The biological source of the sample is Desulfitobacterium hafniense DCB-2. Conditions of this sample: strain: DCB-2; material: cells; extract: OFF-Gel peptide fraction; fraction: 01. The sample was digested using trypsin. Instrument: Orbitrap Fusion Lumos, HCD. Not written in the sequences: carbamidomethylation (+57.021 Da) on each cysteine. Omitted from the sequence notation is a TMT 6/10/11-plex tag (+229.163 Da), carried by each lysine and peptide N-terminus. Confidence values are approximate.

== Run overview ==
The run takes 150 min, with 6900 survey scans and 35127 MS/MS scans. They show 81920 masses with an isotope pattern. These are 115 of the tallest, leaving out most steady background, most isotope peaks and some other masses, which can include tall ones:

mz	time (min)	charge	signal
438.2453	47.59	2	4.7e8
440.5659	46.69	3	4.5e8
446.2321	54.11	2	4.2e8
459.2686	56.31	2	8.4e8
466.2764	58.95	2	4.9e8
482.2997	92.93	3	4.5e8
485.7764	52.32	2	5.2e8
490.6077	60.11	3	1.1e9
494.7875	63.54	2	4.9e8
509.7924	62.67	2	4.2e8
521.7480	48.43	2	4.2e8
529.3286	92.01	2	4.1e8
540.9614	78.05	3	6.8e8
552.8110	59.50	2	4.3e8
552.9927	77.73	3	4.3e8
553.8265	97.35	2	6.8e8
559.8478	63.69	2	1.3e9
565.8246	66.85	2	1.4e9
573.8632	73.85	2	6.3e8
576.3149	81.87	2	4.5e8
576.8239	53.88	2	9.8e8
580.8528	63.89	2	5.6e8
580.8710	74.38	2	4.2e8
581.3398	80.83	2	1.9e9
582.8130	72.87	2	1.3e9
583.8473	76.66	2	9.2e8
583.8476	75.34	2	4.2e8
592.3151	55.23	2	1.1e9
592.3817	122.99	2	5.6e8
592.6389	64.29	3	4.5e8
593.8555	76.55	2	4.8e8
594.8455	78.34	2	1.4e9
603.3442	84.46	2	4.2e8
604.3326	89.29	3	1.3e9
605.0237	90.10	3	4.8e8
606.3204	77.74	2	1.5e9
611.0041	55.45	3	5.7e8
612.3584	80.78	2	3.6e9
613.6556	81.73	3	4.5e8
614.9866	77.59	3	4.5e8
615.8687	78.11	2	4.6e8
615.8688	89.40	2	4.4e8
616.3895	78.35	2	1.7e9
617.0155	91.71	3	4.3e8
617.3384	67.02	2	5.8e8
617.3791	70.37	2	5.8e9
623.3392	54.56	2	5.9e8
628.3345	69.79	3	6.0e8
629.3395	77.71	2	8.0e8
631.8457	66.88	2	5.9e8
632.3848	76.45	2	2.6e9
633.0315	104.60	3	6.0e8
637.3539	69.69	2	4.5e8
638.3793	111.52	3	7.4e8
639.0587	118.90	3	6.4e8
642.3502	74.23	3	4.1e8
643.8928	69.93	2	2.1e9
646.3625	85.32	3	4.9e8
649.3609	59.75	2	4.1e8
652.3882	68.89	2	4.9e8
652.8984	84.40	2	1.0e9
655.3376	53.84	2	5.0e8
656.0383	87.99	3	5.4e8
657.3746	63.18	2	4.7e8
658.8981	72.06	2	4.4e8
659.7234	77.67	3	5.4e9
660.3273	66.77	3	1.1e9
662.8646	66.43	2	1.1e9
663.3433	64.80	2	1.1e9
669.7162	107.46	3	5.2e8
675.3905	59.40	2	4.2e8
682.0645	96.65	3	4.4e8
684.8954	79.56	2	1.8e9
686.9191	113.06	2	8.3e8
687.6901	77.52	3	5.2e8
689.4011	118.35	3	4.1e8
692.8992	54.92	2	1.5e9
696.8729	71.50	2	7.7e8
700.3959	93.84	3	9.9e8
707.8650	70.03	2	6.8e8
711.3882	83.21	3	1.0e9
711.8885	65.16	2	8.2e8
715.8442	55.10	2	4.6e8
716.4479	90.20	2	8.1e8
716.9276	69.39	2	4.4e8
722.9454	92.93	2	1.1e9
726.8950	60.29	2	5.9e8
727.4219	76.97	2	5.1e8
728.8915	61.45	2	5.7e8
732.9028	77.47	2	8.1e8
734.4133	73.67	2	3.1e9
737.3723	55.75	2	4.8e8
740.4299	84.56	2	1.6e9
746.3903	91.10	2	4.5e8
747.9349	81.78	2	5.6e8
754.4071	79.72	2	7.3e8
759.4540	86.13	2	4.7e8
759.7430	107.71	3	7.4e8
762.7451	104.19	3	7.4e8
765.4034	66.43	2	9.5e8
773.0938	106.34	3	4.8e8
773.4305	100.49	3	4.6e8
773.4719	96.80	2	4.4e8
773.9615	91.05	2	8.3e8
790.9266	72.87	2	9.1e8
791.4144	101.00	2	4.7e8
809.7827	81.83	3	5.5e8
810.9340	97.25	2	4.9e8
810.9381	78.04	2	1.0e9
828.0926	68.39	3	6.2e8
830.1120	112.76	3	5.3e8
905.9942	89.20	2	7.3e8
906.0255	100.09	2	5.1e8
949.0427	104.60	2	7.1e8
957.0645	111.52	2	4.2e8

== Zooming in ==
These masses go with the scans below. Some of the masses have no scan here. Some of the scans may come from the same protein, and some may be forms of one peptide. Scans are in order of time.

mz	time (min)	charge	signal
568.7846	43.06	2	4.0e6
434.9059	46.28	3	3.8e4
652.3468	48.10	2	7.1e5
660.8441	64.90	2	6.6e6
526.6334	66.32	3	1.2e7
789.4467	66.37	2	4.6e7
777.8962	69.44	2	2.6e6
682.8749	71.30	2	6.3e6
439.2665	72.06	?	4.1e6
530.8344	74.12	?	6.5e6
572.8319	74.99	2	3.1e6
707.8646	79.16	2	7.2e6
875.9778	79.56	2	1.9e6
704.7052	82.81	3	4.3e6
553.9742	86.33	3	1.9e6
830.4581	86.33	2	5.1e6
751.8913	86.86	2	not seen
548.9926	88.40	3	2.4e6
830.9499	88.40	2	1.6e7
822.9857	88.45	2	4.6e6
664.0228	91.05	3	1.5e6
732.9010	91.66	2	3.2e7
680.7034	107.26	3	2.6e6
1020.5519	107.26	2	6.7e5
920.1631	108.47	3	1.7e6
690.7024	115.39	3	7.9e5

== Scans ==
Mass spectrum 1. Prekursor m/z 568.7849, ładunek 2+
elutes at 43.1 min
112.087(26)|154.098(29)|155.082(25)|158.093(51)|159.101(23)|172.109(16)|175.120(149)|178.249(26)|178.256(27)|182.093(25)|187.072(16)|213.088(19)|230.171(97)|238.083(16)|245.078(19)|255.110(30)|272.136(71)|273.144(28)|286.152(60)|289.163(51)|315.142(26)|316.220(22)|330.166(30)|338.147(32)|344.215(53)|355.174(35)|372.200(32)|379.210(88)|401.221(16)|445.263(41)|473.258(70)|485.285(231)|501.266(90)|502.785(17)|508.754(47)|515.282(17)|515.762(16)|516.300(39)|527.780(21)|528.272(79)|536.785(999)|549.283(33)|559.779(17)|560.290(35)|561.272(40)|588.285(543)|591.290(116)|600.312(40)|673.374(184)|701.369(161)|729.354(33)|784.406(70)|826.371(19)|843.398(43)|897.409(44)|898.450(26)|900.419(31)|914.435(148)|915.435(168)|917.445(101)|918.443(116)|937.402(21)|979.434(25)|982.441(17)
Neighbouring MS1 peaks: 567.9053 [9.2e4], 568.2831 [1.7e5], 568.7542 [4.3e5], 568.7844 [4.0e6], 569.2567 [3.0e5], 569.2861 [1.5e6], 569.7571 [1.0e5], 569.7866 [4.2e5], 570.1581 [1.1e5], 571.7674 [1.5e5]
Assignments:
m/z 112.09: imm R-NH3
m/z 158.09: y1-NH3
m/z 175.12: y1
m/z 230.17: whole tag
m/z 272.14: y2-NH3
m/z 289.16: y2
m/z 316.22: a1
m/z 344.22: b1
m/z 372.20: y3-CH4SO
m/z 445.26: a2
m/z 473.26: b2
m/z 485.29: y4-CH4SO
m/z 536.79: precursor-CH4SO++
m/z 549.28: y4
m/z 559.78: precursor-H2O++
m/z 560.29: a3
m/z 588.29: b3
m/z 600.31: y5-CH4SO
m/z 673.37: a4
m/z 701.37: b4
m/z 729.35: y6-CH4SO
m/z 784.41: b5-CH4SO
m/z 898.45: b6-CH4SO
Top hit: NEDIM[Oxidation]NR
Posterior probability: 0.99
Source protein: Transcriptional regulator, CdaR (Dhaf_2339, B8FTD6)

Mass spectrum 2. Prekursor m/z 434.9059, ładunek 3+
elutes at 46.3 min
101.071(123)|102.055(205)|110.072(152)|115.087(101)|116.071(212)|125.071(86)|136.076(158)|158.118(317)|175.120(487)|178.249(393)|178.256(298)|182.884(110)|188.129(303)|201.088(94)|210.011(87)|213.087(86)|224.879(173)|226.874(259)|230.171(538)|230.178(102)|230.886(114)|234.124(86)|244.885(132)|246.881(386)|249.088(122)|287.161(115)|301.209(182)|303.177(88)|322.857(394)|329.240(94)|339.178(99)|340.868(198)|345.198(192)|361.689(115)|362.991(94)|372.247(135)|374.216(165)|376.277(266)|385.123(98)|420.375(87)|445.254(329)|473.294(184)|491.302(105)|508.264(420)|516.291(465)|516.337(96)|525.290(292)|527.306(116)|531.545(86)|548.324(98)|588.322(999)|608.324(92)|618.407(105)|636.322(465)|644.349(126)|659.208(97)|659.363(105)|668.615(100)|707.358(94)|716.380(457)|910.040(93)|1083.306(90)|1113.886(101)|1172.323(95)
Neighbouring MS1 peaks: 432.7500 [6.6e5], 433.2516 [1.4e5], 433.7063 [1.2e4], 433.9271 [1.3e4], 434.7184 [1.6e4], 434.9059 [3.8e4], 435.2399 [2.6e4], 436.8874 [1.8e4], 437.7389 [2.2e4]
Assignments:
m/z 101.07: imm Q
m/z 175.12: y1
m/z 230.17: whole tag
m/z 301.21: b1
m/z 303.18: y2
m/z 372.25: b2
m/z 374.22: y3
m/z 445.25: y4
m/z 473.29: b3
m/z 516.29: y5
m/z 588.32: b4
m/z 644.35: y7
m/z 659.36: b5
m/z 716.38: b6
Top hit: AATDAGAAAAQR
Posterior probability: 0.99
Source protein: Microcompartments protein (Dhaf_4890, B8G0E8)

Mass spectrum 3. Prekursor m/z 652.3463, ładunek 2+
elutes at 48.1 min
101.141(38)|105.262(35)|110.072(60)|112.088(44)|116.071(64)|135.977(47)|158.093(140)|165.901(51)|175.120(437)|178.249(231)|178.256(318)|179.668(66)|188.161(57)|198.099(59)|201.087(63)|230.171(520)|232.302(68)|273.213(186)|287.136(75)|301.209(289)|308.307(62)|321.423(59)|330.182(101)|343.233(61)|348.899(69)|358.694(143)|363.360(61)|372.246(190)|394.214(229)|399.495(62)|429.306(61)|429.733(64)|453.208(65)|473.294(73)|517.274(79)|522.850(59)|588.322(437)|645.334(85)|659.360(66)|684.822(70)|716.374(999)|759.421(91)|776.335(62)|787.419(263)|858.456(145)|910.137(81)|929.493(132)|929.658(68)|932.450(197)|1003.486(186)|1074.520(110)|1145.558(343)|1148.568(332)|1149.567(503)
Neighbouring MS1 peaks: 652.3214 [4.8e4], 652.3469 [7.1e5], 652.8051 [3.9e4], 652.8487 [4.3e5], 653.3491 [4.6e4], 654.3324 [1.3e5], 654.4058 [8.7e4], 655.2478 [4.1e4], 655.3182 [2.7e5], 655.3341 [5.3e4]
Compared with scan 2, this peptide measures about 0.98 Da heavier. The peaks in common include scan 2's b1, b2, b3, b4, b5, b6 and y1. Shifted by that mass: that scan's y5 to 517.27, y7 to 645.33.
Assignments:
m/z 112.09: imm R-NH3
m/z 158.09: y1-NH3
m/z 175.12: y1
m/z 201.09: internal-AQ[Deamidated]
m/z 230.17: whole tag
m/z 273.21: a1
m/z 287.14: y2-NH3
m/z 301.21: b1
m/z 358.69: y8++
m/z 372.25: b2
m/z 473.29: b3
m/z 517.27: y5
m/z 588.32: b4
m/z 645.33: y7
m/z 659.36: b5
m/z 716.37: b6
m/z 759.42: a7
m/z 787.42: b7
m/z 858.46: b8
m/z 929.49: b9
m/z 932.45: y10
m/z 1003.49: y11
Top hit: AATDAGAAAAQ[Deamidated]R
Posterior probability: 0.99
Source protein: Microcompartments protein (Dhaf_4890, B8G0E8)

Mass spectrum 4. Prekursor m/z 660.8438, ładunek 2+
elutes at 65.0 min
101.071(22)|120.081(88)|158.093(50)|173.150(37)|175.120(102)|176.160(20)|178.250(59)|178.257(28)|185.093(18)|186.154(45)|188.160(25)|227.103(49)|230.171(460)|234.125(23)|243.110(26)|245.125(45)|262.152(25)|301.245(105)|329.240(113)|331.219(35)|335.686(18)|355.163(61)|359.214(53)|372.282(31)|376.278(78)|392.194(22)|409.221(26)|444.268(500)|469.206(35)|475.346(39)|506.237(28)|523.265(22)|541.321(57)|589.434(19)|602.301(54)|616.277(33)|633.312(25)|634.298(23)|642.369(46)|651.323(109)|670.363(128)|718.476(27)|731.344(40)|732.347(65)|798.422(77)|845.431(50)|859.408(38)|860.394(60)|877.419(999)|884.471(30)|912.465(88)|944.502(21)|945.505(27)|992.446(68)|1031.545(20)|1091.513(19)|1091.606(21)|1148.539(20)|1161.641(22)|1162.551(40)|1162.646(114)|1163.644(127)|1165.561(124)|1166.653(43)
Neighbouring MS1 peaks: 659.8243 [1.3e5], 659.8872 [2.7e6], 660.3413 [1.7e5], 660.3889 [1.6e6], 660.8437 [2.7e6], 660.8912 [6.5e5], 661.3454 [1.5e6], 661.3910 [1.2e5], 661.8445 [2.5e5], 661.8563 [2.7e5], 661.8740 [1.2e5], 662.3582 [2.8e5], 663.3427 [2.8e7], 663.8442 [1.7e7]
Assignments:
m/z 101.07: imm Q
m/z 120.08: imm F
m/z 158.09: y1-NH3
m/z 175.12: y1
m/z 227.10: internal-PE
m/z 230.17: whole tag
m/z 243.11: internal-QN
m/z 245.13: y2-NH3
m/z 262.15: y2
m/z 301.25: a1
m/z 329.24: b1
m/z 355.16: internal-PEQ
m/z 392.19: y3-NH3
m/z 409.22: y3
m/z 444.27: b2
m/z 469.21: internal-PEQN
m/z 506.24: y4-NH3
m/z 523.27: y4
m/z 541.32: b3
m/z 616.28: internal-PEQNF
m/z 633.31: y5-H2O
m/z 634.30: y5-NH3
m/z 642.37: a4
m/z 651.32: y5
m/z 670.36: b4
m/z 798.42: b5
m/z 859.41: y7-H2O
m/z 860.39: y7-NH3
m/z 877.42: y7
m/z 884.47: a6
m/z 912.47: b6
m/z 992.45: y8
Top hit: VDPEQNFSR
Posterior probability: 0.99
Source protein: Arylsulfotransferase (Dhaf_0171, B8FZF6)

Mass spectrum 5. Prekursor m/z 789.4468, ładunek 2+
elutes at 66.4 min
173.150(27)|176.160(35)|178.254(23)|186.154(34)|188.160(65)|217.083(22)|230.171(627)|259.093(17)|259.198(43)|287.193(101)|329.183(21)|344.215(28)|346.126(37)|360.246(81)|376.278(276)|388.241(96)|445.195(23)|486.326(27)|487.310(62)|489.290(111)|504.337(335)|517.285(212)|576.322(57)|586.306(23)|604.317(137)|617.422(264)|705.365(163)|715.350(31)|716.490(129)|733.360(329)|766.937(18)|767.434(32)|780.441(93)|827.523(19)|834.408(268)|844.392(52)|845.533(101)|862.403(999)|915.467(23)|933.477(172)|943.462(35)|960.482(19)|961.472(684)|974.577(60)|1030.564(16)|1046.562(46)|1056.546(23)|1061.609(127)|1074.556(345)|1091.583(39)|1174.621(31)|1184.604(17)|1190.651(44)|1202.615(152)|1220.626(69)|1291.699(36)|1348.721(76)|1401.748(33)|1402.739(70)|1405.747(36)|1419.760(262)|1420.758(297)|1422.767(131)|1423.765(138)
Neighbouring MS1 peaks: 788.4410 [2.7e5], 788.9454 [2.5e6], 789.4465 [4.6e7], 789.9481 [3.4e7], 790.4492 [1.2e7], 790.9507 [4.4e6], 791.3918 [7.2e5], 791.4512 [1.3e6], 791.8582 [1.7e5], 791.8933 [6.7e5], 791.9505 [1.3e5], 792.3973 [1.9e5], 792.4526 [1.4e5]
Assignments:
m/z 217.08: internal-ES
m/z 230.17: whole tag
m/z 259.09: internal-EE
m/z 259.20: a1
m/z 287.19: b1
m/z 346.13: internal-ESE
m/z 360.25: a2
m/z 376.28: y1
m/z 388.24: b2
m/z 445.20: internal-SEEV
m/z 486.33: y2-H2O
m/z 487.31: y2-NH3
m/z 489.29: a3
m/z 504.34: y2
m/z 517.29: b3
m/z 576.32: a4
m/z 586.31: b4-H2O
m/z 604.32: b4
m/z 617.42: y3
m/z 705.37: a5
m/z 715.35: b5-H2O
m/z 716.49: y4
m/z 733.36: b5
m/z 780.44: precursor-H2O++
m/z 827.52: y5-H2O
m/z 834.41: a6
m/z 844.39: b6-H2O
m/z 845.53: y5
m/z 862.40: b6
m/z 933.48: a7
m/z 943.46: b7-H2O
m/z 961.47: b7
m/z 974.58: y6
m/z 1046.56: a8
m/z 1056.55: b8-H2O
m/z 1061.61: y7
m/z 1074.56: b8
m/z 1174.62: a9
m/z 1184.60: b9-H2O
m/z 1190.65: y8
m/z 1202.62: b9
m/z 1291.70: y9
Top hit: GTESEEVIQK
Posterior probability: 0.99
Source protein: Guanylate kinase (gmk, Q24TX4)

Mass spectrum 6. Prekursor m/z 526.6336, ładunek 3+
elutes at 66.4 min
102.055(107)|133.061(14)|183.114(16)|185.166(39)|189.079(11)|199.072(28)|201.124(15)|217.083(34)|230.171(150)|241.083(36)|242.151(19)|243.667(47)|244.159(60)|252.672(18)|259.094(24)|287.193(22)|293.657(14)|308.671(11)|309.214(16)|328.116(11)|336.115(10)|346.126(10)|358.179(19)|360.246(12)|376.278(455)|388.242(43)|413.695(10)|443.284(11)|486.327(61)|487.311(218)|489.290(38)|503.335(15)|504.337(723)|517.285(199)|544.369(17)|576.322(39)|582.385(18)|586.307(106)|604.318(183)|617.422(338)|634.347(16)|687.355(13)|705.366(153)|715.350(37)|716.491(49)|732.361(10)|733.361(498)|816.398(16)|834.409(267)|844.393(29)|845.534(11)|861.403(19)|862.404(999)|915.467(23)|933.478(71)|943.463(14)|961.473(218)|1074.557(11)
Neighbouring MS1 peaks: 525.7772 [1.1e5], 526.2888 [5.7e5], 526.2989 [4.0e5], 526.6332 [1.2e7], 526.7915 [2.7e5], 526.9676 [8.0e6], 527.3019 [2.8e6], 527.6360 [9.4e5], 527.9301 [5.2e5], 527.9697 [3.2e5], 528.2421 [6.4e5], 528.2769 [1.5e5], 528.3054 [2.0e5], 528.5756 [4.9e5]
The same neutral mass as scan 5, in a different charge state and at about the same time. Shared peaks include that scan's b6, b7, b8, y1, y2, y3, y4 and y5.
Assignments:
m/z 102.06: imm E
m/z 199.07: internal-ES-H2O
m/z 217.08: internal-ES
m/z 230.17: whole tag
m/z 241.08: internal-EE-H2O
m/z 242.15: internal-IQ
m/z 244.16: y2-NH3++
m/z 252.67: y2++
m/z 259.09: internal-EE
m/z 287.19: b1
m/z 309.21: y3++
m/z 328.12: internal-ESE-H2O
m/z 346.13: internal-ESE
m/z 360.25: a2
m/z 376.28: y1
m/z 388.24: b2
m/z 486.33: y2-H2O
m/z 487.31: y2-NH3
m/z 489.29: a3
m/z 504.34: y2
m/z 517.29: b3
m/z 576.32: a4
m/z 586.31: b4-H2O
m/z 604.32: b4
m/z 617.42: y3
m/z 705.37: a5
m/z 715.35: b5-H2O
m/z 716.49: y4
m/z 733.36: b5
m/z 834.41: a6
m/z 844.39: b6-H2O
m/z 845.53: y5
m/z 862.40: b6
m/z 933.48: a7
m/z 943.46: b7-H2O
m/z 961.47: b7
m/z 1074.56: b8
Top hit: GTESEEVIQK
Posterior probability: 0.99
Source protein: Guanylate kinase (gmk, Q24TX4)

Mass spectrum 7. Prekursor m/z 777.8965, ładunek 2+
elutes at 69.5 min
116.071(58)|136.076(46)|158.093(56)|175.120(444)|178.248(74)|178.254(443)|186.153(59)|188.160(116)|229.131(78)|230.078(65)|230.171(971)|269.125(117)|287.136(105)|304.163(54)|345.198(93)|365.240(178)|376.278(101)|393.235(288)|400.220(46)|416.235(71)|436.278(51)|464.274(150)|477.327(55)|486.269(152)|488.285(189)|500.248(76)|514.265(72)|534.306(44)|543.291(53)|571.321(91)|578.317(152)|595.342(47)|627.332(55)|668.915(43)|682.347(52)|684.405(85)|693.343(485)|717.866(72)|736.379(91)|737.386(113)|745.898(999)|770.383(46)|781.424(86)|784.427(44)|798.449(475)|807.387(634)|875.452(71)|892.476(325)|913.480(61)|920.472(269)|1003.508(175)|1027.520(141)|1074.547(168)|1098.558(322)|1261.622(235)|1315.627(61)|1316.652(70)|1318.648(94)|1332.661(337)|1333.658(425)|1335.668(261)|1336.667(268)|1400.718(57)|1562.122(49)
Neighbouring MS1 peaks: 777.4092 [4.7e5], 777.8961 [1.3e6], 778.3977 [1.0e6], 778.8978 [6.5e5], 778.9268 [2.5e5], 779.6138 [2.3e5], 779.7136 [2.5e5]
Assignments:
m/z 136.08: imm Y
m/z 158.09: y1-NH3
m/z 175.12: y1
m/z 230.17: whole tag
m/z 287.14: y2-NH3
m/z 304.16: y2
m/z 365.24: a1
m/z 393.24: b1
m/z 400.22: y3-NH3
m/z 436.28: a2
m/z 464.27: b2
m/z 488.29: y4
m/z 571.32: y5-CH4SO
m/z 578.32: b3
m/z 684.41: y6-CH4SO
m/z 693.34: b4
m/z 745.90: precursor-CH4SO++
m/z 798.45: y7-CH4SO
m/z 807.39: b5
m/z 892.48: a6
m/z 913.48: y8-CH4SO
m/z 920.47: b6
m/z 1003.51: b7-CH4SO
m/z 1027.52: y9-CH4SO
m/z 1074.55: b8-CH4SO
m/z 1098.56: y10-CH4SO
Top hit: YANDNIM[Oxidation]AIER
Posterior probability: 0.99
Source protein: Transcriptional regulator, GntR family (Dhaf_4635, B8FXN5)

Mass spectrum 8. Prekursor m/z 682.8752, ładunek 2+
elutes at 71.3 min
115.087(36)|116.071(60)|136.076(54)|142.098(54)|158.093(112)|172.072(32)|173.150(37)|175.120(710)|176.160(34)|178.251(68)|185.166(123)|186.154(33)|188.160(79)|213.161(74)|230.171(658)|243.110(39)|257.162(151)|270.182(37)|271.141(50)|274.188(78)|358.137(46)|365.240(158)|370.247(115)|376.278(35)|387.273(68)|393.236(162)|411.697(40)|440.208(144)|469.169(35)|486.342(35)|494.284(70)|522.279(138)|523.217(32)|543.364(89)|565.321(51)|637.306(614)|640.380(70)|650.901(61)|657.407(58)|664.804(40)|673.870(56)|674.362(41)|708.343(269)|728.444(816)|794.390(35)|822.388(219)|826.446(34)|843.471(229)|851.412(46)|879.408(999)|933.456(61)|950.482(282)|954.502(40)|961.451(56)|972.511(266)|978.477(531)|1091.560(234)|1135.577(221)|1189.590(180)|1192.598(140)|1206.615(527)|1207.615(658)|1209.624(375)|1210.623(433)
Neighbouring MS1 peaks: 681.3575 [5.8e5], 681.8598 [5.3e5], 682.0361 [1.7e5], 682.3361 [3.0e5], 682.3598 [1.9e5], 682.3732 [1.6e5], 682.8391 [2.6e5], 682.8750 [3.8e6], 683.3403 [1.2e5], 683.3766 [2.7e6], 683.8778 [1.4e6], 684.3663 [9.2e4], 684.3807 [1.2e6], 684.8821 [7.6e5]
Assignments:
m/z 136.08: imm Y
m/z 158.09: y1-NH3
m/z 172.07: internal-NG
m/z 175.12: y1
m/z 185.17: internal-VL-CO
m/z 213.16: internal-VL
m/z 230.17: whole tag
m/z 243.11: internal-ANG
m/z 257.16: y2-NH3
m/z 270.18: internal-GVL
m/z 271.14: internal-NGV
m/z 274.19: y2
m/z 358.14: internal-DANG
m/z 365.24: a1
m/z 370.25: y3-NH3
m/z 387.27: y3
m/z 393.24: b1
m/z 486.34: y4
m/z 494.28: a2
m/z 522.28: b2
m/z 543.36: y5
m/z 637.31: b3
m/z 640.38: y6-NH3
m/z 657.41: y6
m/z 673.87: precursor-H2O++
m/z 674.36: precursor-NH3++
m/z 708.34: b4
m/z 728.44: y7
m/z 794.39: a5
m/z 822.39: b5
m/z 826.45: y8-NH3
m/z 843.47: y8
m/z 851.41: a6
m/z 879.41: b6
m/z 950.48: a7
m/z 954.50: y9-H2O
m/z 961.45: b7-NH3
m/z 972.51: y9
m/z 978.48: b7
m/z 1091.56: b8
Top hit: YEDANGVLVR
Posterior probability: 0.99
Source protein: D-3-phosphoglycerate dehydrogenase (Dhaf_4578, B8FWT1)

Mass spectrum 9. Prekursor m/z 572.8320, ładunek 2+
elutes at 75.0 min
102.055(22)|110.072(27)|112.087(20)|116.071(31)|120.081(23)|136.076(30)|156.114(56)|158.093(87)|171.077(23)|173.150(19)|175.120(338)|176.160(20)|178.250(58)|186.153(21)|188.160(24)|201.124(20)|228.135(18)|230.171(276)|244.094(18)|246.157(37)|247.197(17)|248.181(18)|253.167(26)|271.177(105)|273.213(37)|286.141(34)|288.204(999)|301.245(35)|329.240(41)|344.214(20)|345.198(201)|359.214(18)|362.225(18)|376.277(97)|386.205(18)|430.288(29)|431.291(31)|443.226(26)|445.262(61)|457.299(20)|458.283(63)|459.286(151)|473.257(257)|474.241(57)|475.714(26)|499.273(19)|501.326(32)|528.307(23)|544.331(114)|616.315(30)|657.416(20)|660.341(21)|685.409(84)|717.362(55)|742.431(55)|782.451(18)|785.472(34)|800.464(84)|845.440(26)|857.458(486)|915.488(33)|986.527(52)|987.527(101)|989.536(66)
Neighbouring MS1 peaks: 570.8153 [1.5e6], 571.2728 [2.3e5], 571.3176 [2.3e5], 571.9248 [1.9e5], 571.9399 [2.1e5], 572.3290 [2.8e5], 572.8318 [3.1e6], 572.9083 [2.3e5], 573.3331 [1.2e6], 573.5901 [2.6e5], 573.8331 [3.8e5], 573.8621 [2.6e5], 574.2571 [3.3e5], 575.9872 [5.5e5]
Assignments:
m/z 112.09: imm R-NH3
m/z 158.09: y1-NH3
m/z 175.12: y1
m/z 228.14: internal-QV
m/z 230.17: whole tag
m/z 271.18: y2-NH3
m/z 286.14: internal-LGD
m/z 288.20: y2
m/z 345.20: b1
m/z 386.21: y3-NH3
m/z 443.23: y4-NH3
m/z 445.26: a2
m/z 473.26: b2
m/z 544.33: a3
m/z 657.42: a4
m/z 685.41: b4
m/z 742.43: b5
m/z 782.45: y7-H2O
m/z 800.46: y7
m/z 857.46: b6
Top hit: DQVLGDLR
Posterior probability: 0.90
Source protein: Transcriptional regulator, CdaR (Dhaf_2339, B8FTD6)

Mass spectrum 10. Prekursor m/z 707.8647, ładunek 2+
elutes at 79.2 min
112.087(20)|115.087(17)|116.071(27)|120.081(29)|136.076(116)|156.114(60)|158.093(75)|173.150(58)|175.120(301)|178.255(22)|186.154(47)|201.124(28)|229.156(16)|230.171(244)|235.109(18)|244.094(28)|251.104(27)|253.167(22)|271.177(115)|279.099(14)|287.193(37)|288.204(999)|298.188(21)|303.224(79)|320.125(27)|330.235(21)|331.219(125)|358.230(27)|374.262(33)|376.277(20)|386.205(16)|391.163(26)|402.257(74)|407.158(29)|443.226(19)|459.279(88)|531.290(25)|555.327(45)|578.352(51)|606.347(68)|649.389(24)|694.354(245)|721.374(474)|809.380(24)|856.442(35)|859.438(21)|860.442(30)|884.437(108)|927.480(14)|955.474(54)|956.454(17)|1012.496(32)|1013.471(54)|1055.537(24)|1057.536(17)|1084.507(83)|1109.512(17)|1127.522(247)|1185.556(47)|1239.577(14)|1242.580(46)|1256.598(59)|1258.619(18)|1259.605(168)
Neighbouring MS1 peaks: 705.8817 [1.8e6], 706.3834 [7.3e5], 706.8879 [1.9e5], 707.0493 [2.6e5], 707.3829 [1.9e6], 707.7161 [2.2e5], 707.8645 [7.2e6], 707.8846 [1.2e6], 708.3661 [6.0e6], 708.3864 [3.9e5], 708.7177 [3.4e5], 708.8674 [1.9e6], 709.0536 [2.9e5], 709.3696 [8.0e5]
Assignments:
m/z 112.09: imm R-NH3
m/z 120.08: imm F
m/z 136.08: imm Y
m/z 158.09: y1-NH3
m/z 175.12: y1
m/z 230.17: whole tag
m/z 235.11: internal-YA
m/z 244.09: internal-AGD
m/z 251.10: internal-DY-CO
m/z 271.18: y2-NH3
m/z 279.10: internal-DY
m/z 288.20: y2
m/z 303.22: a1
m/z 320.13: internal-GFD
m/z 331.22: b1
m/z 374.26: a2
m/z 386.21: y3-NH3
m/z 391.16: internal-AGFD
m/z 402.26: b2
m/z 407.16: internal-DYAG
m/z 443.23: y4-NH3
m/z 459.28: b3
m/z 531.29: y5
m/z 578.35: a4
m/z 606.35: b4
m/z 694.35: y6
m/z 721.37: b5
m/z 809.38: y7
m/z 856.44: a6
m/z 884.44: b6
m/z 927.48: a7
m/z 955.47: b7
m/z 956.45: y8
m/z 1012.50: b8
m/z 1013.47: y9
m/z 1084.51: y10
m/z 1109.51: b9-H2O
m/z 1127.52: b9
Top hit: TAGFDYAGDLR
Posterior probability: 0.99
Source protein: Arylsulfotransferase (Dhaf_0171, B8FZF6)

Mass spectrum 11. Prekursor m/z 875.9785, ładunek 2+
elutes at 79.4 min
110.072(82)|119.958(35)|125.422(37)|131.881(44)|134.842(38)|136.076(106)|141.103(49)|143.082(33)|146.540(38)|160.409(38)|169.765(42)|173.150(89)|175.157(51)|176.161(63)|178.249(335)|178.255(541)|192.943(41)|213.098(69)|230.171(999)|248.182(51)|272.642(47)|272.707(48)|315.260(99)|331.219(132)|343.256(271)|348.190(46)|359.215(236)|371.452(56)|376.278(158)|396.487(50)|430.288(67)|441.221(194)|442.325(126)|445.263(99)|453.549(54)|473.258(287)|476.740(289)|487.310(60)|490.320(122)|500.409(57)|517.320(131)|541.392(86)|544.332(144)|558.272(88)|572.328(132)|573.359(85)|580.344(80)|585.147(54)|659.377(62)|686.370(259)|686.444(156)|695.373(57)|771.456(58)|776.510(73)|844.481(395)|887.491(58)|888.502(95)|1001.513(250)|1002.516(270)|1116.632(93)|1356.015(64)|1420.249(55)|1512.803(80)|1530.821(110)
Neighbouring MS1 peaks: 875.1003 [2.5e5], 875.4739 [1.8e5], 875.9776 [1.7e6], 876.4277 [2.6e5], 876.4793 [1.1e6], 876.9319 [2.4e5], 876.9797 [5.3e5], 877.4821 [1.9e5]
Assignments:
m/z 230.17: whole tag
m/z 331.22: a1
m/z 359.22: b1
m/z 376.28: y1
m/z 445.26: a2
m/z 473.26: b2
m/z 490.32: y2
m/z 544.33: a3
m/z 572.33: b3
m/z 573.36: y3-CH4SO
m/z 686.37: b4
m/z 686.44: y4-CH4SO
m/z 888.50: y6-CH4SO
m/z 1001.51: b7
m/z 1002.52: b7 13C
Top hit: ENVNISDLM[Oxidation]NK
Posterior probability: 0.99
Source protein: D-3-phosphoglycerate dehydrogenase (Dhaf_4578, B8FWT1)

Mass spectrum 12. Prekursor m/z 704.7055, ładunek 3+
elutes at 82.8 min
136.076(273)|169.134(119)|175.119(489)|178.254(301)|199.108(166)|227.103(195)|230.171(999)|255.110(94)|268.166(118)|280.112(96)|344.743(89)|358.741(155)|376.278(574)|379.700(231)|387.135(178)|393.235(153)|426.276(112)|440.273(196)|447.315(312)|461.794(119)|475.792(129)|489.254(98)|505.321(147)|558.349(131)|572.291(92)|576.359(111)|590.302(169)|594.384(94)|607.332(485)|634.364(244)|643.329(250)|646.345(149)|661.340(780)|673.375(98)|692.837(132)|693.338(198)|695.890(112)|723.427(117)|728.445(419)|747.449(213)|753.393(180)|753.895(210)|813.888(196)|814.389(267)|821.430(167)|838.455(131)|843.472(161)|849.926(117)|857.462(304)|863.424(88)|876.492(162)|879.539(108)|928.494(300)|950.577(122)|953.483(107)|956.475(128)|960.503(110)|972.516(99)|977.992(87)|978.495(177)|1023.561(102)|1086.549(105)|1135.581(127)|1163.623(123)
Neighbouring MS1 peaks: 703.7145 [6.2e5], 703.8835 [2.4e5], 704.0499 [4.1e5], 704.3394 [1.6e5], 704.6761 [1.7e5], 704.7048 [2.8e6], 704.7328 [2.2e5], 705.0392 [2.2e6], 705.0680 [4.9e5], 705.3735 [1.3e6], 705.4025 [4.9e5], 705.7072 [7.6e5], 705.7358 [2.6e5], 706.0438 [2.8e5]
Against scan 8, this peptide measures about 747.36 Da heavier. Shared peaks include that scan's b1, y1, y7, y8 and y9.
Assignments:
m/z 136.08: imm Y
m/z 175.12: y1
m/z 230.17: whole tag
m/z 393.24: b1
m/z 607.33: b3
m/z 646.35: y11++
m/z 692.84: b9++
m/z 693.34: b9++ 13C
m/z 728.45: y7
m/z 753.39: y13++
m/z 753.90: y13++ 13C
m/z 813.89: b12++
m/z 814.39: b12++ 13C
m/z 821.43: b5
m/z 843.47: y8
m/z 863.42: b13++
m/z 960.50: b6-NH3
m/z 972.52: y9
m/z 1135.58: y10
Top hit: YVDVDRYEDANGVLVR
Posterior probability: 0.99
Source protein: D-3-phosphoglycerate dehydrogenase (Dhaf_4578, B8FWT1)

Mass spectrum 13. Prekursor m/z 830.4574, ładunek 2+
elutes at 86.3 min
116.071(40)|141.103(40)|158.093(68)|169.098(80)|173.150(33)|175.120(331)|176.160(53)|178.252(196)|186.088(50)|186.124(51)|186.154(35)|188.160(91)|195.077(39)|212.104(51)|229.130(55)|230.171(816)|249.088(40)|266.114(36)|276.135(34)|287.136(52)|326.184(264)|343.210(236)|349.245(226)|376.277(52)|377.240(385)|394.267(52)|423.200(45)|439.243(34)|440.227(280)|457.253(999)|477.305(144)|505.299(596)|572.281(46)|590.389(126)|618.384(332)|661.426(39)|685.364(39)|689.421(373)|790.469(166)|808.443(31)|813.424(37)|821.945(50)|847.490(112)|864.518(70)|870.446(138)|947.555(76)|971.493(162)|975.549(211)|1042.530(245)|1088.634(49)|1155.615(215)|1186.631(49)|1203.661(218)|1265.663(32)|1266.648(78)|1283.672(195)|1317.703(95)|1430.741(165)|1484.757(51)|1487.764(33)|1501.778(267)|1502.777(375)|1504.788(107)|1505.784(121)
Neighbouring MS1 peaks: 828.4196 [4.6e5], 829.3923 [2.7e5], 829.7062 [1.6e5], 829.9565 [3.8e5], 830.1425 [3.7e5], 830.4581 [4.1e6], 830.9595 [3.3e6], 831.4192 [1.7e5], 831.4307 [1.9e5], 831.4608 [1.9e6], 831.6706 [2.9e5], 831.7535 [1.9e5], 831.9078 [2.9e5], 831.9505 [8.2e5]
Assignments:
m/z 141.10: internal-PA-CO
m/z 158.09: y1-NH3
m/z 169.10: internal-PA
m/z 175.12: y1
m/z 186.09: internal-GQ
m/z 212.10: internal-NP
m/z 229.13: y2-NH3
m/z 230.17: whole tag
m/z 287.14: internal-TGQ
m/z 326.18: y3-NH3
m/z 343.21: y3
m/z 349.25: a1
m/z 377.24: b1
m/z 439.24: y4-H2O
m/z 440.23: y4-NH3
m/z 457.25: y4
m/z 477.31: a2
m/z 505.30: b2
m/z 572.28: y5
m/z 590.39: a3
m/z 618.38: b3
m/z 661.43: a4
m/z 685.36: y6
m/z 689.42: b4
m/z 790.47: b5
m/z 813.42: y7
m/z 821.95: precursor-NH3++
m/z 847.49: b6
m/z 870.45: y8
m/z 947.56: a7
m/z 971.49: y9
m/z 975.55: b7
m/z 1042.53: y10
m/z 1088.63: b8
m/z 1155.62: y11
m/z 1186.63: b9-NH3
m/z 1203.66: b9
m/z 1265.66: y12-H2O
m/z 1266.65: y12-NH3
m/z 1283.67: y12
m/z 1317.70: b10
Top hit: FQLATGQLDNPAR
Posterior probability: 0.99
Source protein: Large ribosomal subunit protein uL29 (rpmC, B8G1X4)

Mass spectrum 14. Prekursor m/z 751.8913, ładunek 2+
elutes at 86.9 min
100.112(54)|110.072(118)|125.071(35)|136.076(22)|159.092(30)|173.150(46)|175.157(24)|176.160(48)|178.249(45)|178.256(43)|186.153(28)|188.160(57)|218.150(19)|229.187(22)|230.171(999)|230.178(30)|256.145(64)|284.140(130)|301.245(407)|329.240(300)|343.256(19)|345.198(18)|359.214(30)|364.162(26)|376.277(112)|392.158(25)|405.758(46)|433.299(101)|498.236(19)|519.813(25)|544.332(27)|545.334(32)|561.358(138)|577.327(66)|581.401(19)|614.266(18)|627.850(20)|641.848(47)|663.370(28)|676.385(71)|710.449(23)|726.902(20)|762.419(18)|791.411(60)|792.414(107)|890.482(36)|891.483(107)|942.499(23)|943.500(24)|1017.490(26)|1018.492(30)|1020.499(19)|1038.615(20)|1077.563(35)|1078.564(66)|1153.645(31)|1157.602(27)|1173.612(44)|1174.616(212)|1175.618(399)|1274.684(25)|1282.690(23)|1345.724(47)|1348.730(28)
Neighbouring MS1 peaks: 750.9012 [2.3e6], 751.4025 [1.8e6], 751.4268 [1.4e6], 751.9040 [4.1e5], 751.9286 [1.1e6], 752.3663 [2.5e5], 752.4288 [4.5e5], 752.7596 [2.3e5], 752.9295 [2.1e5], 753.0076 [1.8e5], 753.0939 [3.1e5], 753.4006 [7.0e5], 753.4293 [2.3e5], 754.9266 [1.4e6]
Assignments: no assignments
Top hit: no reliable match
Several fragments fit a peptide of similar m/z: VPWVDDQGK, charge 2, m/z 751.43; its peaks: y1 376.28, y2 433.30, y3 561.36, y4 676.39, y5 791.41, y6 890.48, y8 1173.61

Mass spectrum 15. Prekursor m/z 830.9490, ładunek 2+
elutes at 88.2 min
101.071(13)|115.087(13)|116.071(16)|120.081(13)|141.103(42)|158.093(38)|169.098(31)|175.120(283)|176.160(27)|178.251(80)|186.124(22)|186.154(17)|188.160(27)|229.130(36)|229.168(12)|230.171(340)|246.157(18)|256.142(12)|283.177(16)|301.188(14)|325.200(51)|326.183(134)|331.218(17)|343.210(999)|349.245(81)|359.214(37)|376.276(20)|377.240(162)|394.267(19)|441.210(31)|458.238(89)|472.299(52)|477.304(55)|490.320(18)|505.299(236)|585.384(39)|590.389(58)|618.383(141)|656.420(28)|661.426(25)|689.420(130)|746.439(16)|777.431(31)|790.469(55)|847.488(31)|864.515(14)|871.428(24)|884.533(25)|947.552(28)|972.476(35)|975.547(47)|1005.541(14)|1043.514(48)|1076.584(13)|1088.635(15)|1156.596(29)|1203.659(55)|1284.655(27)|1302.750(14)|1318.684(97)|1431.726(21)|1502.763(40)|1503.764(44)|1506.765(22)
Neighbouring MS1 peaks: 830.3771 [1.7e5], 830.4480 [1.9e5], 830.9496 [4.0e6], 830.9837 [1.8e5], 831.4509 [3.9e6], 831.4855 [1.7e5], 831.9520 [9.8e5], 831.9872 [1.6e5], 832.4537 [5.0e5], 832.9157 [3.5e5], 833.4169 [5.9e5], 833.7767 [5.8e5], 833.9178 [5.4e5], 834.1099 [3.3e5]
Against scan 13, this peptide measures about 0.98 Da heavier. Shared peaks include scan 13's b4, b5, b6, b7, b8, b9, y1 and y3. Moved by the same mass: scan 13's b10 to 1318.68, y4 to 458.24, y8 to 871.43, y9 to 972.48, y10 to 1043.51.
Assignments:
m/z 101.07: imm Q
m/z 120.08: imm F
m/z 141.10: internal-PA-CO
m/z 158.09: y1-NH3
m/z 169.10: internal-PA
m/z 175.12: y1
m/z 229.13: y2-NH3
m/z 230.17: whole tag
m/z 246.16: y2
m/z 325.20: y3-H2O
m/z 326.18: y3-NH3
m/z 343.21: y3
m/z 349.25: a1
m/z 377.24: b1
m/z 441.21: y4-NH3
m/z 458.24: y4
m/z 477.30: a2
m/z 505.30: b2
m/z 590.39: a3
m/z 618.38: b3
m/z 661.43: a4
m/z 689.42: b4
m/z 790.47: b5
m/z 847.49: b6
m/z 871.43: y8
m/z 947.55: a7
m/z 972.48: y9
m/z 975.55: b7
m/z 1043.51: y10
m/z 1088.64: b8
m/z 1156.60: y11
m/z 1203.66: b9
m/z 1284.66: y12
m/z 1318.68: b10
Top hit: FQLATGQLDN[Deamidated]PAR
Posterior probability: 0.99
Source protein: Large ribosomal subunit protein uL29 (rpmC, B8G1X4)

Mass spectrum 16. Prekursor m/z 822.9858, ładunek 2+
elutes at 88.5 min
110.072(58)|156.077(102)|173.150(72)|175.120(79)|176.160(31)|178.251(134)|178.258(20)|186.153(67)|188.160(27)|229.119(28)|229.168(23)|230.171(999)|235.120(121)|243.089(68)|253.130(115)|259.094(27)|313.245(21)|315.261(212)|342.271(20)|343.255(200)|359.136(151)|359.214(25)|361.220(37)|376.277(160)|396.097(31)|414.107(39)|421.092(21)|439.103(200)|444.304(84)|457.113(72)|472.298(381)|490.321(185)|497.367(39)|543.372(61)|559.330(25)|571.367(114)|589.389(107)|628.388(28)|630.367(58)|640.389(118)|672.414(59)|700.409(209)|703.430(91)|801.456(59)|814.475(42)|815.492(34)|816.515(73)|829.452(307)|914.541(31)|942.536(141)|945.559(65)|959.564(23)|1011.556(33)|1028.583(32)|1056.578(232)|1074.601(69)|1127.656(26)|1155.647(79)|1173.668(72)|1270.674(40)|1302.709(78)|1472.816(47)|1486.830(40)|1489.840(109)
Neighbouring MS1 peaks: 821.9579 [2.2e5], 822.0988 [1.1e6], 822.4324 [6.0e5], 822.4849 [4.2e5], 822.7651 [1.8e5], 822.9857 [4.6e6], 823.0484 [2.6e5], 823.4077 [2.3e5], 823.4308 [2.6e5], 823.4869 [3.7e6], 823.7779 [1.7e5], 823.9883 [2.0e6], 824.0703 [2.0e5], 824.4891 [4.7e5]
Assignments:
m/z 229.12: internal-EV
m/z 230.17: whole tag
m/z 259.09: internal-EE
m/z 315.26: a1
m/z 343.26: b1
m/z 376.28: y1
m/z 444.30: a2
m/z 472.30: b2
m/z 490.32: y2
m/z 543.37: a3
m/z 571.37: b3
m/z 589.39: y3
m/z 672.41: a4
m/z 700.41: b4
m/z 703.43: y4
m/z 801.46: a5
m/z 814.48: precursor-NH3++
m/z 816.52: y5
m/z 829.45: b5
m/z 914.54: a6
m/z 942.54: b6
m/z 945.56: y6
m/z 1028.58: a7
m/z 1056.58: b7
m/z 1074.60: y7
m/z 1127.66: a8
m/z 1155.65: b8
m/z 1173.67: y8
m/z 1302.71: y9
Top hit: IEVEELNVNK
Posterior probability: 0.99
Source protein: Arylsulfotransferase (Dhaf_0171, B8FZF6)

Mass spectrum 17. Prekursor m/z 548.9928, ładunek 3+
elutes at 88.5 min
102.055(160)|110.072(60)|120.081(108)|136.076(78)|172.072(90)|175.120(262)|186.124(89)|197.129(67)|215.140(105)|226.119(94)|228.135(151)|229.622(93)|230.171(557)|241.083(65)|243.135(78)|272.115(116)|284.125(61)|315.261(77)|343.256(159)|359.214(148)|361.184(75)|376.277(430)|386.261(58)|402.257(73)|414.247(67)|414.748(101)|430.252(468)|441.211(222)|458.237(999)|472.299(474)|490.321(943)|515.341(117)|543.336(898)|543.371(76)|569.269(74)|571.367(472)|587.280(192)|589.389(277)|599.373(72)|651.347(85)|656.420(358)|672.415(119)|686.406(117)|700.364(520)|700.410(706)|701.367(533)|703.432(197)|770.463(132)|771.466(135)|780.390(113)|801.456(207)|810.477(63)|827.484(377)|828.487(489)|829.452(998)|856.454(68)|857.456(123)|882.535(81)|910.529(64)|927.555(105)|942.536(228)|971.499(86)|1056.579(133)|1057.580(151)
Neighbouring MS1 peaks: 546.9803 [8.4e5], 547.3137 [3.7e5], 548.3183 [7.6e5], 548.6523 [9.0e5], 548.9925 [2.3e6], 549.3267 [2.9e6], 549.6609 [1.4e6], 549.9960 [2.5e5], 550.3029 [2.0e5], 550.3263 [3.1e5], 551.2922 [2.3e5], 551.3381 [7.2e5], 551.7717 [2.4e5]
Same neutral mass as scan 16, at another charge and at about the same time. Shared peaks include that scan's b4, b5, b6, b7, y1, y2, y3 and y4.
Assignments:
m/z 102.06: imm E
m/z 230.17: whole tag
m/z 315.26: a1
m/z 343.26: b1
m/z 376.28: y1
m/z 472.30: b2
m/z 490.32: y2
m/z 543.37: a3
m/z 571.37: b3
m/z 589.39: y3
m/z 672.42: a4
m/z 686.41: y4-NH3
m/z 700.41: b4
m/z 703.43: y4
m/z 801.46: a5
m/z 829.45: b5
m/z 927.56: y6-H2O
m/z 942.54: b6
m/z 1056.58: b7
m/z 1057.58: y7-NH3
Top hit: IEVEELNVNK
Posterior probability: 0.99
Source protein: Arylsulfotransferase (Dhaf_0171, B8FZF6)

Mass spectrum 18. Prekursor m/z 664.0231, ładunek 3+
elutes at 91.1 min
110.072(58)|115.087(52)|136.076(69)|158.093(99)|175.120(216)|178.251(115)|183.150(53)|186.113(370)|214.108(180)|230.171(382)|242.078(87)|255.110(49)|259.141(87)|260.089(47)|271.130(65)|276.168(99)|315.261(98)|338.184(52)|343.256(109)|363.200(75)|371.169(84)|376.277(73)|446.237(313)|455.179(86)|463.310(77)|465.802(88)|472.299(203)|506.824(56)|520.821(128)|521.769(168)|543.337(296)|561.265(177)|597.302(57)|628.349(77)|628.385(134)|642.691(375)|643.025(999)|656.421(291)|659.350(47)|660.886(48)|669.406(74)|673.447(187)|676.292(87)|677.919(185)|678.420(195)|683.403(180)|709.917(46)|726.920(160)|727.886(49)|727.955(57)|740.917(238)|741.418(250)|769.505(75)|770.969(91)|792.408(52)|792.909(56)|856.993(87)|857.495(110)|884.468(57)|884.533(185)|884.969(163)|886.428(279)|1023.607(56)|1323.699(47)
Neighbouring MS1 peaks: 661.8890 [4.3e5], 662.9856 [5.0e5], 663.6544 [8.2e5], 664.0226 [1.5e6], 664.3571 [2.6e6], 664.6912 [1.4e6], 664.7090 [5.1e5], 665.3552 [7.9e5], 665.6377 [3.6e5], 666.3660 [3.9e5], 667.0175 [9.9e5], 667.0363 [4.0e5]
Assignments:
m/z 158.09: y1-NH3
m/z 175.12: y1
m/z 230.17: whole tag
m/z 259.14: y2-NH3
m/z 276.17: y2
m/z 315.26: a1
m/z 343.26: b1
m/z 363.20: y3
m/z 446.24: y4-CH4SO
m/z 472.30: b2
m/z 520.82: b7++
m/z 543.34: b3
m/z 561.27: y5-CH4SO
m/z 642.69: precursor-CH4SO+++
m/z 656.42: b4
m/z 676.29: y6-CH4SO
m/z 683.40: b10++
m/z 740.92: b11++
m/z 741.42: b11++ 13C
m/z 769.51: b5
m/z 884.53: b6
m/z 886.43: y8-CH4SO
m/z 1023.61: b7-NH3
Top hit: IEAILDRPLDDM[Oxidation]STR
Posterior probability: 0.99
Source protein: Transcriptional regulator, CdaR (Dhaf_2339, B8FTD6)

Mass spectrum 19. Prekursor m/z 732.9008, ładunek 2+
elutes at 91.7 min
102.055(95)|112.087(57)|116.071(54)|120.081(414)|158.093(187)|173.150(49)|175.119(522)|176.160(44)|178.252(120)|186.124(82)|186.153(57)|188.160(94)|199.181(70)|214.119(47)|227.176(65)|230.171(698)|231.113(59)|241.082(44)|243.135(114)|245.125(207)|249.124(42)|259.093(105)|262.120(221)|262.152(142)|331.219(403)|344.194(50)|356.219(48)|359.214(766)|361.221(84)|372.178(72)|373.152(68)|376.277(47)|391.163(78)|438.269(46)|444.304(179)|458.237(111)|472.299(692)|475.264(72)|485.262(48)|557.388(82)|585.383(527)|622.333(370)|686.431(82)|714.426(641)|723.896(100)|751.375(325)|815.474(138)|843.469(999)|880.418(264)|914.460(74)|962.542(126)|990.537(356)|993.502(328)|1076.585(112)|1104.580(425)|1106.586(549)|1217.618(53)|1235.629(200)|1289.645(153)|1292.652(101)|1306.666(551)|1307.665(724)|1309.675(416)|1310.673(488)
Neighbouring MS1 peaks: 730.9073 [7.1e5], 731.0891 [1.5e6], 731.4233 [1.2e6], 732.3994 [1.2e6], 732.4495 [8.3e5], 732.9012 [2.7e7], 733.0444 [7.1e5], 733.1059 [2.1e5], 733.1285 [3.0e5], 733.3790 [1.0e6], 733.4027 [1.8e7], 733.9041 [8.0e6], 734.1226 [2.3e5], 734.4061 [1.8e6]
Assignments:
m/z 102.06: imm E
m/z 112.09: imm R-NH3
m/z 120.08: imm F
m/z 158.09: y1-NH3
m/z 175.12: y1
m/z 186.12: internal-NV-CO
m/z 199.18: internal-LI-CO
m/z 214.12: internal-NV
m/z 227.18: internal-LI
m/z 230.17: whole tag
m/z 241.08: internal-EE-H2O
m/z 243.14: internal-IE
m/z 245.13: y2-NH3
m/z 259.09: internal-EE
m/z 262.12: internal-FN
m/z 262.15: y2
m/z 331.22: a1
m/z 344.19: y3-NH3
m/z 356.22: internal-LIE
m/z 359.21: b1
m/z 361.22: y3
m/z 372.18: internal-IEE
m/z 373.15: internal-EFN-H2O
m/z 391.16: internal-EFN
m/z 444.30: a2
m/z 458.24: y4-NH3
m/z 472.30: b2
m/z 475.26: y4
m/z 485.26: internal-LIEE
m/z 557.39: a3
m/z 585.38: b3
m/z 622.33: y5
m/z 686.43: a4
m/z 714.43: b4
m/z 723.90: precursor-H2O++
m/z 751.38: y6
m/z 815.47: a5
m/z 843.47: b5
m/z 880.42: y7
m/z 962.54: a6
m/z 990.54: b6
m/z 993.50: y8
m/z 1076.59: a7
m/z 1104.58: b7
m/z 1106.59: y9
Top hit: ELIEEFNVSR
Posterior probability: 0.99
Source protein: Transcriptional regulator, GntR family (Dhaf_4635, B8FXN5)

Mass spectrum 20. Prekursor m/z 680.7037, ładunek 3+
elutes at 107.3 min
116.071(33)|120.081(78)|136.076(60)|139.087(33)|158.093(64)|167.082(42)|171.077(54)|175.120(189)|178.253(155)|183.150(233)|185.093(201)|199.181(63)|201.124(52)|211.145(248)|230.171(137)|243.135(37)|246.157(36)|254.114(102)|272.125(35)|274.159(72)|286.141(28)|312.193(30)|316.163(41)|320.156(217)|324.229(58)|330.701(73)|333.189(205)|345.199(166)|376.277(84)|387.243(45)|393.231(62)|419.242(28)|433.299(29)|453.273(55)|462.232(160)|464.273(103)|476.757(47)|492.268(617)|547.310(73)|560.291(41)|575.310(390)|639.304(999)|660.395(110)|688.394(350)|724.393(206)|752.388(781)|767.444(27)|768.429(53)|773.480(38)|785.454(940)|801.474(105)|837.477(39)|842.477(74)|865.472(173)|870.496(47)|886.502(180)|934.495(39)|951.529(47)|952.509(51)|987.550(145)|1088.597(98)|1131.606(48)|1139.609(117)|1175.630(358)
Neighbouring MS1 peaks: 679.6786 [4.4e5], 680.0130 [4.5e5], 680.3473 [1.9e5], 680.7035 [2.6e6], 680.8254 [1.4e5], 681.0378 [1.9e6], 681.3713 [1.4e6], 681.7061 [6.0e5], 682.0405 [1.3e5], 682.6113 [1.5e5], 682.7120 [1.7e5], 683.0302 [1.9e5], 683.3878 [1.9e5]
Assignments:
m/z 120.08: imm F
m/z 158.09: y1-NH3
m/z 175.12: y1
m/z 183.15: internal-PL-CO
m/z 201.12: internal-IS
m/z 211.15: internal-PL
m/z 230.17: whole tag
m/z 243.14: internal-IE
m/z 246.16: y2
m/z 312.19: internal-TPL
m/z 316.16: y3-NH3
m/z 324.23: internal-PLI
m/z 333.19: y3
m/z 345.20: b1
m/z 393.23: y7++
m/z 453.27: internal-PLIE
m/z 462.23: y4
m/z 464.27: a2
m/z 492.27: b2
m/z 639.30: b3
m/z 688.39: b4-CH4SO
m/z 724.39: a4
m/z 752.39: b4
m/z 767.44: y7-H2O
m/z 768.43: y7-NH3
m/z 785.45: y7
m/z 801.47: b5-CH4SO
m/z 837.48: a5
m/z 865.47: b5
m/z 886.50: y8
m/z 934.50: b6-H2O
m/z 952.51: b6
m/z 987.55: y9
m/z 1088.60: y10
m/z 1175.63: y11
Top hit: DFM[Oxidation]LISTTTPLIESAR
Posterior probability: 0.99
Source protein: Arylsulfotransferase (Dhaf_0171, B8FZF6)

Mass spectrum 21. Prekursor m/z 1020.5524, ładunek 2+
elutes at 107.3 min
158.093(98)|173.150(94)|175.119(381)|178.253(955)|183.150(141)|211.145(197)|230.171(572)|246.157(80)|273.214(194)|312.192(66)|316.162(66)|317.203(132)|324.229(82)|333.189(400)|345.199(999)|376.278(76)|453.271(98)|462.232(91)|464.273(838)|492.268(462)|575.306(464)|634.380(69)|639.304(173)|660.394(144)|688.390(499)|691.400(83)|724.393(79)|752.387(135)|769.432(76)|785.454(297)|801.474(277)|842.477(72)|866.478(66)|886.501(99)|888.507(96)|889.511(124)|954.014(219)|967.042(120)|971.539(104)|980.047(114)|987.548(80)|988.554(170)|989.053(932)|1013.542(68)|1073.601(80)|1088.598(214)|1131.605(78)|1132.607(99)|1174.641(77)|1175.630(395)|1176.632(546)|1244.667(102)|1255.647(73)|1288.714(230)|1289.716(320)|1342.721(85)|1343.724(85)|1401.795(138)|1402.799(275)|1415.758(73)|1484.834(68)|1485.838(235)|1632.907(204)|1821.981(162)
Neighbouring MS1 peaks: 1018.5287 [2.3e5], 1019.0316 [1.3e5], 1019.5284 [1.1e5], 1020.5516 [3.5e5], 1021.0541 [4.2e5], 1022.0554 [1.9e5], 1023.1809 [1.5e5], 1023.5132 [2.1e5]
Same neutral mass as scan 20, at another charge and at about the same time. Shared peaks include that scan's y2, y3, y4, y7, y8, y9, y10 and y11.
Assignments:
m/z 158.09: y1-NH3
m/z 175.12: y1
m/z 183.15: internal-PL-CO
m/z 211.15: internal-PL
m/z 230.17: whole tag
m/z 246.16: y2
m/z 312.19: internal-TPL
m/z 316.16: y3-NH3
m/z 317.20: a1
m/z 324.23: internal-PLI
m/z 333.19: y3
m/z 345.20: b1
m/z 453.27: internal-PLIE
m/z 462.23: y4
m/z 464.27: a2
m/z 492.27: b2
m/z 575.31: b3-CH4SO
m/z 639.30: b3
m/z 688.39: b4-CH4SO
m/z 724.39: a4
m/z 752.39: b4
m/z 785.45: y7
m/z 801.47: b5-CH4SO
m/z 886.50: y8
m/z 888.51: b6-CH4SO
m/z 987.55: y9
m/z 988.55: precursor-CH4SO++
m/z 1088.60: y10
m/z 1175.63: y11
m/z 1176.63: y11 13C
m/z 1255.65: b9
m/z 1288.71: y12
m/z 1289.72: y12 13C
m/z 1401.80: y13
m/z 1484.83: y14-CH4SO
Top hit: DFM[Oxidation]LISTTTPLIESAR
Posterior probability: 0.99
Source protein: Arylsulfotransferase (Dhaf_0171, B8FZF6)

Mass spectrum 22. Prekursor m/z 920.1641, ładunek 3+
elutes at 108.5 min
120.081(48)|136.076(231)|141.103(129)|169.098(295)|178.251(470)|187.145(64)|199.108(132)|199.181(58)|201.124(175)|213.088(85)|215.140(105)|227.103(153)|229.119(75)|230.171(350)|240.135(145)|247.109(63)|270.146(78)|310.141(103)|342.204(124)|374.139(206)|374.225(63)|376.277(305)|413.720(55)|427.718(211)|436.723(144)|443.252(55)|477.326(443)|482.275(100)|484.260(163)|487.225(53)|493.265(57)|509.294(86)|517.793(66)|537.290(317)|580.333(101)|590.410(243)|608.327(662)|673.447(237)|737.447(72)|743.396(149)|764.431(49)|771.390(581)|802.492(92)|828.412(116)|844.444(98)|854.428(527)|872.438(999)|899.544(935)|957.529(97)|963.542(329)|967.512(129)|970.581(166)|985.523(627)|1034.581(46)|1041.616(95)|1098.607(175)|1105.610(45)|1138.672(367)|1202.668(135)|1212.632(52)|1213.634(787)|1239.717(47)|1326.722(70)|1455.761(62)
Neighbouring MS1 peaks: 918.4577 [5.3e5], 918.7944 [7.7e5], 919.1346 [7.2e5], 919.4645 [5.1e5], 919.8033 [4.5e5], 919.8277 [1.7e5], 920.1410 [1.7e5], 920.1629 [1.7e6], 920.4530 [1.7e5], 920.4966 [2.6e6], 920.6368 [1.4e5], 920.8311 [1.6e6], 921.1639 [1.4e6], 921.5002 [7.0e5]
Assignments:
m/z 136.08: imm Y
m/z 141.10: internal-PA-CO
m/z 169.10: internal-PA
m/z 187.15: internal-TL-CO
m/z 199.11: internal-TP
m/z 201.12: internal-ID-CO
m/z 215.14: internal-TL
m/z 227.10: internal-PE
m/z 229.12: internal-ID
m/z 230.17: whole tag
m/z 240.14: internal-PAA
m/z 270.15: internal-TPA
m/z 342.20: internal-LID
m/z 374.14: internal-PEM[Oxidation]
m/z 374.23: b2
m/z 376.28: y1
m/z 443.25: internal-TLID
m/z 477.33: y2
m/z 482.28: y6++
m/z 487.23: internal-PEM[Oxidation]I
m/z 509.29: a3
m/z 517.79: y7++
m/z 537.29: b3
m/z 580.33: a4
m/z 590.41: y3
m/z 608.33: b4
m/z 673.45: y4-CH4SO
m/z 737.45: y4
m/z 743.40: a5
m/z 771.39: b5
m/z 802.49: y5-CH4SO
m/z 844.44: a6
m/z 854.43: b6-H2O
m/z 872.44: b6
m/z 899.54: y6-CH4SO
m/z 957.53: a7
m/z 963.54: y6
m/z 967.51: b7-H2O
m/z 970.58: y7-CH4SO
m/z 985.52: b7
m/z 1034.58: y7
m/z 1041.62: y8-CH4SO
m/z 1098.61: b8
m/z 1105.61: y8
m/z 1138.67: y9-CH4SO
m/z 1202.67: y9
m/z 1213.63: b9
m/z 1239.72: y10-CH4SO
m/z 1326.72: b10
m/z 1455.76: b11
Top hit: GSYAYTLIDIETPAAPEM[Oxidation]ITK
Posterior probability: 0.99
Source protein: D-3-phosphoglycerate dehydrogenase (Dhaf_4578, B8FWT1)

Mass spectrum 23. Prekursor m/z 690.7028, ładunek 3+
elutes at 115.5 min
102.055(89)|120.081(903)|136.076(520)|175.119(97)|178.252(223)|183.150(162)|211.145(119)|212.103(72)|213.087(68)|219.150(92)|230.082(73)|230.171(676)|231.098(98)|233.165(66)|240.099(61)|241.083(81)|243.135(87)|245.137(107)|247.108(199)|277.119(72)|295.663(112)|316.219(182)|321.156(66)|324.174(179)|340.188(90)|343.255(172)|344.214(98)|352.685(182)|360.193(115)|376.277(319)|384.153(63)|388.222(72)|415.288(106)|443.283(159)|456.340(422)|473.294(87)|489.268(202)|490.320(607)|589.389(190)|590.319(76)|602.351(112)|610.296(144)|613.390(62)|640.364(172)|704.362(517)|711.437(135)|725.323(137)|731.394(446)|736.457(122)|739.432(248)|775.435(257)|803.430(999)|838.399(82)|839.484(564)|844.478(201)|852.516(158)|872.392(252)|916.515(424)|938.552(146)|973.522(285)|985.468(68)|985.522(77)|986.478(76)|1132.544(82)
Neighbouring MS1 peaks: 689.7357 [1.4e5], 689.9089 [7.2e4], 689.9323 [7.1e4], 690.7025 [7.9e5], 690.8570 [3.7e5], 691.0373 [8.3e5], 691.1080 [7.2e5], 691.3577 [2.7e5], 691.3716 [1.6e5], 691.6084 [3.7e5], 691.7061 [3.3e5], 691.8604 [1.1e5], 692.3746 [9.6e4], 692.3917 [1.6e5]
Assignments:
m/z 120.08: imm F
m/z 136.08: imm Y
m/z 175.12: y1
m/z 230.17: whole tag
m/z 321.16: y2-NH3
m/z 343.26: b1
m/z 384.15: internal-PNGD
m/z 456.34: b2
m/z 610.30: y5
m/z 725.32: y6
m/z 839.48: b6
m/z 872.39: y7
m/z 938.55: b7
m/z 985.47: y8
m/z 986.48: y8 13C
m/z 1132.54: y9
Top hit: ILPNGDVFLFDNGTYR
Posterior probability: 0.99
Source protein: Arylsulfotransferase (Dhaf_0171, B8FZF6)

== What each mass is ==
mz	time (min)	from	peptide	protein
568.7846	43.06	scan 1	NEDIM[Oxidation]NR	Transcriptional regulator, CdaR (B8FTD6)
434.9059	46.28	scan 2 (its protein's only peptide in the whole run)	AATDAGAAAAQR	Microcompartments protein (B8G0E8) (rests on one peptide)
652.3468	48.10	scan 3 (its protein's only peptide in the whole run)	AATDAGAAAAQ[Deamidated]R	Microcompartments protein (B8G0E8) (rests on one peptide)
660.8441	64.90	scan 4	VDPEQNFSR	Arylsulfotransferase (B8FZF6)
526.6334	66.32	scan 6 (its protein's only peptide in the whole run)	GTESEEVIQK	gmk (rests on one peptide)
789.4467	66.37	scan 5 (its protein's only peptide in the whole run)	GTESEEVIQK	gmk (rests on one peptide)
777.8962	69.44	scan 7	YANDNIM[Oxidation]AIER	Transcriptional regulator, GntR family (B8FXN5)
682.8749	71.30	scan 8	YEDANGVLVR	D-3-phosphoglycerate dehydrogenase (B8FWT1)
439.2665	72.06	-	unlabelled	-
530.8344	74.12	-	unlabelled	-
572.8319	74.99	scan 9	DQVLGDLR	Transcriptional regulator, CdaR (B8FTD6)
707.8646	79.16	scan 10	TAGFDYAGDLR	Arylsulfotransferase (B8FZF6)
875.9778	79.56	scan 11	ENVNISDLM[Oxidation]NK	D-3-phosphoglycerate dehydrogenase (B8FWT1)
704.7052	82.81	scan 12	YVDVDRYEDANGVLVR	D-3-phosphoglycerate dehydrogenase (B8FWT1)
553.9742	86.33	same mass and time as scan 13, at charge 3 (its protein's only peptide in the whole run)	FQLATGQLDNPAR	rpmC (rests on one peptide)
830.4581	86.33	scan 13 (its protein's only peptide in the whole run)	FQLATGQLDNPAR	rpmC (rests on one peptide)
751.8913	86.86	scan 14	unlabelled	-
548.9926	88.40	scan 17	IEVEELNVNK	Arylsulfotransferase (B8FZF6)
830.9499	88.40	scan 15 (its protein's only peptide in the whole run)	FQLATGQLDN[Deamidated]PAR	rpmC (rests on one peptide)
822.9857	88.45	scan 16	IEVEELNVNK	Arylsulfotransferase (B8FZF6)
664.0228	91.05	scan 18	IEAILDRPLDDM[Oxidation]STR	Transcriptional regulator, CdaR (B8FTD6)
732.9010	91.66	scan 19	ELIEEFNVSR	Transcriptional regulator, GntR family (B8FXN5)
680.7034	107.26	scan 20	DFM[Oxidation]LISTTTPLIESAR	Arylsulfotransferase (B8FZF6)
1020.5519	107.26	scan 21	DFM[Oxidation]LISTTTPLIESAR	Arylsulfotransferase (B8FZF6)
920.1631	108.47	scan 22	GSYAYTLIDIETPAAPEM[Oxidation]ITK	D-3-phosphoglycerate dehydrogenase (B8FWT1)
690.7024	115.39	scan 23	ILPNGDVFLFDNGTYR	Arylsulfotransferase (B8FZF6)

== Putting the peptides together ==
- Scans 1, 9 and 18: 3 peptides of Transcriptional regulator, CdaR (Dhaf_2339, B8FTD6). These scans cover residues 161-167, 325-332 and 375-389 of its 409 residues.
- Scans 4, 10, 16, 17, 20, 21 and 23: 5 peptides of Arylsulfotransferase (Dhaf_0171, B8FZF6). These scans cover residues 114-123, 137-163, 354-369 and 377-385 of its 626 residues.
- Scans 7 and 19: 2 peptides of Transcriptional regulator, GntR family (Dhaf_4635, B8FXN5). These scans cover residues 37-46 and 132-142 of its 250 residues.
- Scans 8, 11, 12 and 22: 4 peptides of D-3-phosphoglycerate dehydrogenase (Dhaf_4578, B8FWT1). These scans cover residues 22-37, 340-350 and 353-373 of its 387 residues.